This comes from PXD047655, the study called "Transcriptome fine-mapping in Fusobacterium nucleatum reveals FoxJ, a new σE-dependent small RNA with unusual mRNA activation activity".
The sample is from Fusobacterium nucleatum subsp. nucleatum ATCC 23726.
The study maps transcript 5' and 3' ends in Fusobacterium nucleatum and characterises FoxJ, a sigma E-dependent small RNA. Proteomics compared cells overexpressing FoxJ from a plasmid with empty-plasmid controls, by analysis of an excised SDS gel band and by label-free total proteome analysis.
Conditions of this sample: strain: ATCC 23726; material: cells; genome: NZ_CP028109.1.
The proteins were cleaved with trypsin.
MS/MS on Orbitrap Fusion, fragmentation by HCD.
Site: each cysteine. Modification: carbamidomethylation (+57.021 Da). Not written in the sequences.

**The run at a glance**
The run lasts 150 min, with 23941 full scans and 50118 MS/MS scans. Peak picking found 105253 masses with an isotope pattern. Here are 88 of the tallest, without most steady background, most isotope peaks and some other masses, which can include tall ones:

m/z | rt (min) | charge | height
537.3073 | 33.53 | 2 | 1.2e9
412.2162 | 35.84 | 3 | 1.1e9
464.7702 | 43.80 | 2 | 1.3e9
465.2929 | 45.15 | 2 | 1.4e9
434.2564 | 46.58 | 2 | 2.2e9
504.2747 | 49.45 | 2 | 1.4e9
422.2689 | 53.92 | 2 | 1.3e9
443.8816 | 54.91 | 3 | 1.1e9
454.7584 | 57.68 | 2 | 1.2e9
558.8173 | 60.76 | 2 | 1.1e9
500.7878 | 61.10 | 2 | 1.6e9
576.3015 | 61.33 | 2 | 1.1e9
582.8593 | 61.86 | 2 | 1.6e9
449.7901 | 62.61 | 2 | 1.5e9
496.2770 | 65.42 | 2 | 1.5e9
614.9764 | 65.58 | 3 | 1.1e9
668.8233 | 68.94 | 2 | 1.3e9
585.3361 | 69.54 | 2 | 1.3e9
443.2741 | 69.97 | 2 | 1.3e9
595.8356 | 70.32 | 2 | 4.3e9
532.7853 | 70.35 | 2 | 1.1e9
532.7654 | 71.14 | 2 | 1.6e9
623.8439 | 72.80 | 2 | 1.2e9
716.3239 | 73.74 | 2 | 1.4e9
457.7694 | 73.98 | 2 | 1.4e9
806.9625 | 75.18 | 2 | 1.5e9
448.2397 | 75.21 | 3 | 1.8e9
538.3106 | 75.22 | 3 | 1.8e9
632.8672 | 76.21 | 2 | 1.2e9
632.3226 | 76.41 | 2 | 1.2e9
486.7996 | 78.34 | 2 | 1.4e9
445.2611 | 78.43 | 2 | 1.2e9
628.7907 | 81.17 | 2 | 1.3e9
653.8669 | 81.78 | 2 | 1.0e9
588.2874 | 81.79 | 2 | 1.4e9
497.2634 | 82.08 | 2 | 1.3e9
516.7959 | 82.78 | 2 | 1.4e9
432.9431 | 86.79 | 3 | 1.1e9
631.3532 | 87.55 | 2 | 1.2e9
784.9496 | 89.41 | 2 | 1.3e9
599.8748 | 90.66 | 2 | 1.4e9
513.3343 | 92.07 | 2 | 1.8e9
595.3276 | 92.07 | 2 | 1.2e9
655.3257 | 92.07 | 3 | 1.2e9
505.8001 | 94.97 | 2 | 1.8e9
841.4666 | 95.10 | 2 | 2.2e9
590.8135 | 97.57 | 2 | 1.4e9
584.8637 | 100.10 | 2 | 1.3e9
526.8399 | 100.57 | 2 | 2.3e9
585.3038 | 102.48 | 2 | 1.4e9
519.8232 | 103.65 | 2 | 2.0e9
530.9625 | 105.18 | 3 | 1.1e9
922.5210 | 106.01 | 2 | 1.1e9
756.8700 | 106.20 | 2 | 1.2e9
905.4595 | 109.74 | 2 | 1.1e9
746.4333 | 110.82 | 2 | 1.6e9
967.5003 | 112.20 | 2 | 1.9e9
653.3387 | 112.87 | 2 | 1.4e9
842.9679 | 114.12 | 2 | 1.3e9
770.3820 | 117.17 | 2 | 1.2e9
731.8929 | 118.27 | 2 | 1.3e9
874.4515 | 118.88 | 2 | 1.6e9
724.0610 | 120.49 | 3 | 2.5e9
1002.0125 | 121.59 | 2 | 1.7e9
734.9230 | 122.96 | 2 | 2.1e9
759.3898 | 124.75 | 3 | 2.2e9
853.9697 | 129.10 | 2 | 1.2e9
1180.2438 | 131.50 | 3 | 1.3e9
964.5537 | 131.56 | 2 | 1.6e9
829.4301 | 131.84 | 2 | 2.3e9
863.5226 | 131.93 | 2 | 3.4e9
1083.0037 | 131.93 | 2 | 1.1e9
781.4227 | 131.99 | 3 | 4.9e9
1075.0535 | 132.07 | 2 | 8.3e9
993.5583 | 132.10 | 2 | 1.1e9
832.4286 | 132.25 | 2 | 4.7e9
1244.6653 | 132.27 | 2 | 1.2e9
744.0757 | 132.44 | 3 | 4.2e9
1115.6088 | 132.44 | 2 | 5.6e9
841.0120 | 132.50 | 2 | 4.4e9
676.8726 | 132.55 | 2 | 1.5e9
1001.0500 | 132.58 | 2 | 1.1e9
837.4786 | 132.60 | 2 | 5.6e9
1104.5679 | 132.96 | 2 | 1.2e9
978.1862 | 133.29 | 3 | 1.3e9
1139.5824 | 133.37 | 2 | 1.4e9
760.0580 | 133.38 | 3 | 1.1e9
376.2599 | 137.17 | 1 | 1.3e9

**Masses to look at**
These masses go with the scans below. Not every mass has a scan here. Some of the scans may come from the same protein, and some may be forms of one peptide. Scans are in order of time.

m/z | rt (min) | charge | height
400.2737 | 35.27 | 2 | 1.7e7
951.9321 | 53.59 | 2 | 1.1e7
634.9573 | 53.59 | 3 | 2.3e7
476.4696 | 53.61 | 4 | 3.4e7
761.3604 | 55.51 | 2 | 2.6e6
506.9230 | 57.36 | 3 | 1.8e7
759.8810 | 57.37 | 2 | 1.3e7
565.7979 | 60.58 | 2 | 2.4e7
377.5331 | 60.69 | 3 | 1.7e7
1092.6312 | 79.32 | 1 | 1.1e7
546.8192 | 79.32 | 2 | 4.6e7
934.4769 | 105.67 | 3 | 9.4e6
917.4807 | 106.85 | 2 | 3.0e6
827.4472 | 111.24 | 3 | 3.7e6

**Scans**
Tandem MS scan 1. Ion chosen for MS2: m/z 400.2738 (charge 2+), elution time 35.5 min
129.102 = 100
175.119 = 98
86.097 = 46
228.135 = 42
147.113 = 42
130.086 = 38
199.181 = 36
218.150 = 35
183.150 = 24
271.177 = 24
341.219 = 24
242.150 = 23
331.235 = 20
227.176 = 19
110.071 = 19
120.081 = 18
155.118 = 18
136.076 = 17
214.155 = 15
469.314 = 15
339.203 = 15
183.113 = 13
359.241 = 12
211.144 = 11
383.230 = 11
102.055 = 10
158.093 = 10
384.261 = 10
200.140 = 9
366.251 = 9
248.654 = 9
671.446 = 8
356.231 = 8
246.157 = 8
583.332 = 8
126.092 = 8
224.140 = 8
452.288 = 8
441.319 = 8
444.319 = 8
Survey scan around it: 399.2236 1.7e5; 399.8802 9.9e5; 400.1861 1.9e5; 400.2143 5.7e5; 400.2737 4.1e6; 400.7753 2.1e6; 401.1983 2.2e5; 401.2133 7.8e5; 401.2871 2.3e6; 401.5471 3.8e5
Proposed peptide: KVQIIAK
Estimated confidence: 99%
Source protein: M42 glutamyl aminopeptidase (yhfE, D5RA41)
Peaks accounted for: 86.10 L/I immonium, 129.10 y_1-H2O, 130.09 y_1-NH3, 147.11 y_1, 200.14 y_2-H2O, 211.14 b_2-NH3, 218.15 y_2, 331.24 y_3, 339.20 b_3-NH3, 341.22 VQI internal, 356.23 b_3, 441.32 a_4, 444.32 y_4, 452.29 b_4-NH3, 469.31 b_4, 671.45 y_6

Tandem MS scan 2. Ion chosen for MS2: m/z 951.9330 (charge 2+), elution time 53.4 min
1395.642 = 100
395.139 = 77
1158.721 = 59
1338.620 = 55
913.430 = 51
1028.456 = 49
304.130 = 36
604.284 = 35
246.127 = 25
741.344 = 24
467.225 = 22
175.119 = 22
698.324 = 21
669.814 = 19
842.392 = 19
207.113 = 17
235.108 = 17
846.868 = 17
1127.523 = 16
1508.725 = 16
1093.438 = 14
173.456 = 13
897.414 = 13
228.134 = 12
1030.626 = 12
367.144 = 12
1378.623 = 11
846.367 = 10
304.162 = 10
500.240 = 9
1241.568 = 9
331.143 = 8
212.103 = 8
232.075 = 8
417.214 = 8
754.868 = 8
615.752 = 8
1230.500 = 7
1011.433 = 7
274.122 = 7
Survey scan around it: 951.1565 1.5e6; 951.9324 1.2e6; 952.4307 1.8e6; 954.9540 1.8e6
Proposed peptide: YACIGPNVDATHHYER
Estimated confidence: 99%
Source protein: M42 glutamyl aminopeptidase (yhfE, D5RA41)
Peaks accounted for: 175.12 y_1, 207.11 a_2, 212.10 PN internal, 232.08 AC internal, 235.11 b_2, 246.13 CI-CO internal, 274.12 CI internal, 304.16 y_2, 331.14 CIG internal, 367.14 a_3, 395.14 b_3, 467.23 y_3, 604.28 y_4, 669.81 y_11^2, 698.32 y_12^2, 741.34 y_5, 754.87 y_13^2, 842.39 y_6, 913.43 y_7, 1011.43 y_8-NH3, 1028.46 y_8, 1127.52 y_9, 1241.57 y_10, 1338.62 y_11, 1378.62 y_12-NH3, 1395.64 y_12, 1508.73 y_13

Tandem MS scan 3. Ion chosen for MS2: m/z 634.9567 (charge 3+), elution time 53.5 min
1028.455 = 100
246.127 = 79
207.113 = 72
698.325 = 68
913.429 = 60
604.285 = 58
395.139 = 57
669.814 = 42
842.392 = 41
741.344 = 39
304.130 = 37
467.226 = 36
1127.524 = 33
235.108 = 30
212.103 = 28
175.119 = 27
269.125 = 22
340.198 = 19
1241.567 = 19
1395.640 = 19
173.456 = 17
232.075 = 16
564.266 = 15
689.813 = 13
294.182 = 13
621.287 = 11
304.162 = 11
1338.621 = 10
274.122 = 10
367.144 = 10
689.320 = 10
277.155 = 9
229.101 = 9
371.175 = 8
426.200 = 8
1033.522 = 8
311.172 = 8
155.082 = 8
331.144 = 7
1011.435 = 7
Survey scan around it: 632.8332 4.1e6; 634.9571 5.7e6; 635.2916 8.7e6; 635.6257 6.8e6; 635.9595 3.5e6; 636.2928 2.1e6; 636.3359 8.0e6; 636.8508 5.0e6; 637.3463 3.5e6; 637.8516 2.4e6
Same neutral mass as scan 2, in a different charge state and at about the same time. The peaks in common include that scan's y_7, y_8, y_9, y_10, y_11, y_11^2, y_12 and y_12^2.
Proposed peptide: YACIGPNVDATHHYER
Estimated confidence: 99%
Source protein: M42 glutamyl aminopeptidase (yhfE, D5RA41)
Peaks accounted for: 155.08 GP internal, 175.12 y_1, 207.11 a_2, 212.10 PN internal, 232.08 AC internal, 235.11 b_2, 246.13 CI-CO internal, 269.13 GPN internal, 274.12 CI internal, 304.16 y_2, 311.17 PNV internal, 331.14 CIG internal, 367.14 a_3, 371.18 y_5^2, 395.14 b_3, 426.20 PNVD internal, 467.23 y_3, 564.27 y_9^2, 604.29 y_4, 621.29 y_10^2, 669.81 y_11^2, 689.32 y_12-H2O^2, 689.81 y_12-NH3^2, 698.33 y_12^2, 741.34 y_5, 842.39 y_6, 913.43 y_7, 1011.44 y_8-NH3, 1028.46 y_8, 1127.52 y_9, 1241.57 y_10, 1338.62 y_11, 1395.64 y_12

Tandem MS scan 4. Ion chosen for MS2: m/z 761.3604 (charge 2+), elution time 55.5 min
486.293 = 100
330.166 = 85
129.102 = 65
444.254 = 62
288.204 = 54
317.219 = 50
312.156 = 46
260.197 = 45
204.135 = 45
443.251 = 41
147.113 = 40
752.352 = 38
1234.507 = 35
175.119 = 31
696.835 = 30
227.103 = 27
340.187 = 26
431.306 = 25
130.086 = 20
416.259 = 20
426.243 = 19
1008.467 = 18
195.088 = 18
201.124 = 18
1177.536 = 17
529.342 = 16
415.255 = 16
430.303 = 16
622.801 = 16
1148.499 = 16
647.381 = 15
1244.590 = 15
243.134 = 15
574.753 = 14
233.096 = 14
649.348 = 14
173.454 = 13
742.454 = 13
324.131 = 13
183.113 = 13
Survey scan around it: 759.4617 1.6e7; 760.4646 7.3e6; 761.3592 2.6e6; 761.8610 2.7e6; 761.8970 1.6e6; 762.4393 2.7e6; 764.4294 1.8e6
Proposed peptide: EMPRTEETMEIR
Estimated confidence: 90%
Source protein: M42 glutamyl aminopeptidase (yhfE, D5RA41)
Peaks accounted for: 175.12 y_1, 233.10 a_2, 288.20 y_2, 622.80 y_10-NH3^2, 696.84 y_11^2, 752.35 prec-H2O^2, 1008.47 y_8, 1234.51 b_10, 1244.59 y_10-NH3

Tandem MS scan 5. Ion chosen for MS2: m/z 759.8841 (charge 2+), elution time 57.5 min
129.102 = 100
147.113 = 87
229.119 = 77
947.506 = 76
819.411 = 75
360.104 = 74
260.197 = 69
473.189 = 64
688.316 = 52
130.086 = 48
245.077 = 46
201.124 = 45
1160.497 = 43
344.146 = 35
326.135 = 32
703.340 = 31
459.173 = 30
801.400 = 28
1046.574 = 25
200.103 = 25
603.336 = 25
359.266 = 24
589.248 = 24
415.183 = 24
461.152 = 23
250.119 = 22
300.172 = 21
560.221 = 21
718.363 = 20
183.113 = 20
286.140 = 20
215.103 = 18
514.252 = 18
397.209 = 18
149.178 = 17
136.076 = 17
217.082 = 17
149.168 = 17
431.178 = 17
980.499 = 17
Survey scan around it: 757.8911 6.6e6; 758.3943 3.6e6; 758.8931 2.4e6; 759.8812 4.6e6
Proposed peptide: IDEDVKTDEDVLK
Estimated confidence: 98%
Source protein: M42 glutamyl aminopeptidase (yhfE, D5RA41)
Peaks accounted for: 129.10 y_1-H2O, 130.09 y_1-NH3, 147.11 y_1, 201.12 a_2, 215.10 DV internal, 217.08 TD internal, 229.12 b_2, 245.08 DE internal, 260.20 y_2, 326.14 EDV-H2O internal, 344.15 EDV internal, 359.27 y_3, 360.10 DED internal, 459.17 DEDV internal, 461.15 TDED internal, 473.19 b_4, 603.34 y_5, 703.34 y_12^2, 718.36 y_6, 801.40 b_7, 819.41 y_7, 947.51 y_8, 1046.57 y_9, 1160.50 b_10

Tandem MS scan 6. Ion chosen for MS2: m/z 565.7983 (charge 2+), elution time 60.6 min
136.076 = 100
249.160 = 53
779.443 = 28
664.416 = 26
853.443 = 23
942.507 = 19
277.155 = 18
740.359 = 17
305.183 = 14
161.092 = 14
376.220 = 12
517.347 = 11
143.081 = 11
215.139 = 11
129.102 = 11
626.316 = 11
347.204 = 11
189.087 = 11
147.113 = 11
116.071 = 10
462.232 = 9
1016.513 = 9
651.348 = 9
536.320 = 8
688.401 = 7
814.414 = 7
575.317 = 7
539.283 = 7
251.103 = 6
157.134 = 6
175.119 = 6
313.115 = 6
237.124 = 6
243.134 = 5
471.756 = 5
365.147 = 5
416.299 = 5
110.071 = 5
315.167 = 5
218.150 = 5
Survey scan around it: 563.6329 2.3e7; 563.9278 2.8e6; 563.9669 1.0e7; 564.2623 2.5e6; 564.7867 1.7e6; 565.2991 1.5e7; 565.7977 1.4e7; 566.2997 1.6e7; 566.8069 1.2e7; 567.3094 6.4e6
Proposed peptide: STYDFTLRK
Estimated confidence: 95%
Source protein: M42 glutamyl aminopeptidase (yhfE, D5RA41)
Peaks accounted for: 129.10 y_1-H2O, 136.08 Y immonium, 147.11 y_1, 161.09 a_2, 189.09 b_2, 215.14 TL internal, 416.30 y_3, 471.76 y_7^2, 517.35 y_4, 664.42 y_5, 779.44 y_6, 942.51 y_7
Probable second peptide in the scan: IYLNSYASAK (2+, m/z 565.30): 218.15 y_2, 277.16 b_2, 305.18 y_3, 376.22 y_4, 539.28 y_5, 626.32 y_6, 740.36 y_7, 853.44 y_8, 1016.51 y_9

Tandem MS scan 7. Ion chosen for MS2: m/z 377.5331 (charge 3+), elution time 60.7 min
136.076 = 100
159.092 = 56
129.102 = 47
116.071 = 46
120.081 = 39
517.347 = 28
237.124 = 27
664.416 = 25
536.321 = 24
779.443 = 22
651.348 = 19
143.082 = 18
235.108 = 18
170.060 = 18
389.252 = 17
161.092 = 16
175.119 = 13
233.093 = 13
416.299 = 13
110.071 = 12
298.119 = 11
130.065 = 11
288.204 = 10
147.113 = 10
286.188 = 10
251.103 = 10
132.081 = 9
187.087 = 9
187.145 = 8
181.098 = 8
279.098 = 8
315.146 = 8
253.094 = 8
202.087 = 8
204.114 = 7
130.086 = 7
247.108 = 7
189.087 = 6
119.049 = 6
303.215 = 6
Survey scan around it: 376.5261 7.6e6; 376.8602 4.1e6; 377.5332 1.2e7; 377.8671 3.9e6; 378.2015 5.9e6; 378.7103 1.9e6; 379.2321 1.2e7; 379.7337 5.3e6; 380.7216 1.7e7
The same neutral mass as scan 6, at another charge and at about the same time. The peaks in common include scan 6's b_2, y_1, y_3, y_4, y_5 and y_6.
Proposed peptide: STYDFTLRK
Estimated confidence: 99%
Source protein: M42 glutamyl aminopeptidase (yhfE, D5RA41)
Peaks accounted for: 120.08 F immonium, 129.10 y_1-H2O, 130.09 y_1-NH3, 136.08 Y immonium, 147.11 y_1, 161.09 a_2, 189.09 b_2, 286.19 y_2-NH3, 303.22 y_2, 416.30 y_3, 517.35 y_4, 664.42 y_5, 779.44 y_6

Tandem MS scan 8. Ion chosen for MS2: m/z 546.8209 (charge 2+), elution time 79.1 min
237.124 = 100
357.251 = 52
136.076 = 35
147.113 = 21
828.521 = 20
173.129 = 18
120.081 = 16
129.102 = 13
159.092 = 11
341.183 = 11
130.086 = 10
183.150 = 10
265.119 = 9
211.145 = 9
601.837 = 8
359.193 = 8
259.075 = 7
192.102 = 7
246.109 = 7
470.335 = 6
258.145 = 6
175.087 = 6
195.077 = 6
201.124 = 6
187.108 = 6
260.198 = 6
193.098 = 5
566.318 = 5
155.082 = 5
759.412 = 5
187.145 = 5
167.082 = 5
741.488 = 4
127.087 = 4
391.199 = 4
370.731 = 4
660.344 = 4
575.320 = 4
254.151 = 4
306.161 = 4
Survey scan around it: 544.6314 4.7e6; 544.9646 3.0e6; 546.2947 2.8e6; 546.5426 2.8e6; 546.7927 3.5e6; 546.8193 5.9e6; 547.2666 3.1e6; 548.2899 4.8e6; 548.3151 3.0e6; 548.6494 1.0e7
Proposed peptide: TYSGTLLPIK
Estimated confidence: 99%
Source protein: M42 glutamyl aminopeptidase (yhfE, D5RA41)
Peaks accounted for: 129.10 y_1-H2O, 130.09 y_1-NH3, 136.08 Y immonium, 147.11 y_1, 183.15 LP-CO internal, 211.15 LP internal, 237.12 a_2, 246.11 SGT internal, 260.20 y_2, 265.12 b_2, 357.25 y_3, 359.19 SGTL internal, 470.34 y_4, 741.49 y_7, 828.52 y_8

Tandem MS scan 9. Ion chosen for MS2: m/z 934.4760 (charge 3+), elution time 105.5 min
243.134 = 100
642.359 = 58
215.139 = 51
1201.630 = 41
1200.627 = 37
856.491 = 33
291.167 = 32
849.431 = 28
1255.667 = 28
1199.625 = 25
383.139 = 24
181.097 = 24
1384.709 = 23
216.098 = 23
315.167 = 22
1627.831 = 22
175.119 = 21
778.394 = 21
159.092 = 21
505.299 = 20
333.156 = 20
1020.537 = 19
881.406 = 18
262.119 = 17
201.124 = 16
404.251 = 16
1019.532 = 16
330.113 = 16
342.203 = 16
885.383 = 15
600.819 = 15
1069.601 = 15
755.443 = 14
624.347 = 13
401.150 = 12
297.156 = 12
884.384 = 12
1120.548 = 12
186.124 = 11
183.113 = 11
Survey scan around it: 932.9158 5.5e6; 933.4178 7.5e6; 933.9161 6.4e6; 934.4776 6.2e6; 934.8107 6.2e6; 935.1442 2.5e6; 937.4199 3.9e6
Proposed peptide: LEVTNVGGFAWGSVEGENVTIHTISGK
Estimated confidence: 90%
Source protein: M42 glutamyl aminopeptidase (yhfE, D5RA41)
Peaks accounted for: 159.09 W immonium, 183.11 VT-H2O internal, 186.12 y_2-H2O, 201.12 VT internal, 215.14 a_2, 216.10 TN internal, 243.13 b_2, 262.12 GGF internal, 291.17 y_3, 297.16 VTN-H2O internal, 315.17 VTN internal, 333.16 GGFA internal, 342.20 b_3, 404.25 y_4, 505.30 y_5, 624.35 y_6-H2O, 642.36 y_6, 755.44 y_7, 856.49 y_8, 1069.60 y_10, 1255.67 y_12, 1384.71 y_13, 1627.83 y_16

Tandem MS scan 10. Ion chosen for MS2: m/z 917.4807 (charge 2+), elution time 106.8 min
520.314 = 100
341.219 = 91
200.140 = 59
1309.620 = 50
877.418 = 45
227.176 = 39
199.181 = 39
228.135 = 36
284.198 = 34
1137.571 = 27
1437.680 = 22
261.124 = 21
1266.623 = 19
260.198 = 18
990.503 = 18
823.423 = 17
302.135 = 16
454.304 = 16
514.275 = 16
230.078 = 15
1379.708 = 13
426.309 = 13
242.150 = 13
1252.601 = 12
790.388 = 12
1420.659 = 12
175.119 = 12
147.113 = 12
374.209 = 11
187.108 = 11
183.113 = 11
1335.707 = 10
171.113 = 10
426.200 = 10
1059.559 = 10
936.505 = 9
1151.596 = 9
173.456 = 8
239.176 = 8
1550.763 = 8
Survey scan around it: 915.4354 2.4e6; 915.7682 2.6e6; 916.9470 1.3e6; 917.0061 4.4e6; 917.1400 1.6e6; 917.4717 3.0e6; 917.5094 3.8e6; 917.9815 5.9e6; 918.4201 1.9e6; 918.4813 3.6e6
Proposed peptide: LGILQGDFISFETHTR
Estimated confidence: 99%
Source protein: M42 glutamyl aminopeptidase (yhfE, D5RA41)
Peaks accounted for: 171.11 b_2, 175.12 y_1, 284.20 b_3, 514.28 y_4, 790.39 y_6, 823.42 y_14-H2O^2, 877.42 y_7, 990.50 y_8, 1137.57 y_9, 1252.60 y_10, 1309.62 y_11, 1420.66 y_12-NH3, 1437.68 y_12, 1550.76 y_13
Probable second peptide in the scan: ILNIIDNTLSTDPYIK (2+, m/z 917.01): 147.11 y_1, 227.18 b_2, 260.20 y_2, 341.22 b_3, 454.30 b_4, 520.31 y_4, 936.51 y_8, 1151.60 y_10, 1266.62 y_11, 1379.71 y_12

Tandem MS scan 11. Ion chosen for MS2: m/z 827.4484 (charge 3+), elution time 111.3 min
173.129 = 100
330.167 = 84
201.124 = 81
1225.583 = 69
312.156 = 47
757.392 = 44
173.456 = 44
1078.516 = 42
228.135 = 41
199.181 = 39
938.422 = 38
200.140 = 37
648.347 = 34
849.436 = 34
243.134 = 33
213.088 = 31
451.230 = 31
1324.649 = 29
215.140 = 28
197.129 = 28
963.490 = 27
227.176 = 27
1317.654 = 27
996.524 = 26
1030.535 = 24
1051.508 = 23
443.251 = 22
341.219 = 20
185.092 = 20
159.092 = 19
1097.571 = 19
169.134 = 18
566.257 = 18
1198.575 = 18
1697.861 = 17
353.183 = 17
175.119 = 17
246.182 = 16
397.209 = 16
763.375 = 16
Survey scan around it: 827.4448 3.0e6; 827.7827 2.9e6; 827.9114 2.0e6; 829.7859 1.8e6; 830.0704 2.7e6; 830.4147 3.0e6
Proposed peptide: TVELLNIPSPVGYTHNAIEWVK
Estimated confidence: 45%
Alternative assignments: TVELINIPSPVGYTHNAIEWVK, 45%
Mass alone cannot separate the I and L versions.
Source protein: M42 glutamyl aminopeptidase (yhfE, D5RA41)
Fragments explained for the first candidate: 159.09 W immonium, 169.13 PV-CO internal, 173.13 a_2, 185.09 PS internal, 197.13 PV internal, 199.18 LL-CO internal, 200.14 LN-CO internal, 201.12 b_2, 215.14 EL-CO internal, 227.18 LL internal, 228.14 LN internal, 243.13 EL internal, 246.18 y_2, 312.16 b_3-H2O, 330.17 b_3, 341.22 LLN internal, 443.25 b_4, 757.39 y_13^2, 849.44 y_15^2, 996.52 y_8, 1097.57 y_9, 1317.65 y_11, 1697.86 y_15

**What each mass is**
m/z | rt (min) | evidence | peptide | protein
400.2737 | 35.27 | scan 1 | KVQIIAK | yhfE
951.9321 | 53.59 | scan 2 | YACIGPNVDATHHYER | yhfE
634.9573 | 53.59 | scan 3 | YACIGPNVDATHHYER | yhfE
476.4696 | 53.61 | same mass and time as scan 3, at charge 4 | YACIGPNVDATHHYER | yhfE
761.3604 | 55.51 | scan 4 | EMPRTEETMEIR | yhfE
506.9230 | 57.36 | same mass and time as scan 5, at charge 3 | IDEDVKTDEDVLK | yhfE
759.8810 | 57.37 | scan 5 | IDEDVKTDEDVLK | yhfE
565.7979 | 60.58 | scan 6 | STYDFTLRK | yhfE
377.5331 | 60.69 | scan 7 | STYDFTLRK | yhfE
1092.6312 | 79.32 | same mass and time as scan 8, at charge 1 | TYSGTLLPIK | yhfE
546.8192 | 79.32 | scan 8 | TYSGTLLPIK | yhfE
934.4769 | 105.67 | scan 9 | LEVTNVGGFAWGSVEGENVTIHTISGK | yhfE
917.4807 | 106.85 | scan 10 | LGILQGDFISFETHTR | yhfE
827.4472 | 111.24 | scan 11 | TVELLNIPSPVGYTHNAIEWVK (I or L uncertain) | yhfE

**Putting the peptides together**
- Scans 1, 2, 3, 4, 5, 6, 7, 8, 9, 10 and 11: 9 peptides of M42 glutamyl aminopeptidase (yhfE, D5RA41). These scans cover residues 12-33, 87-123, 135-175, 257-263, 267-275 and 312-327 of its 344 residues.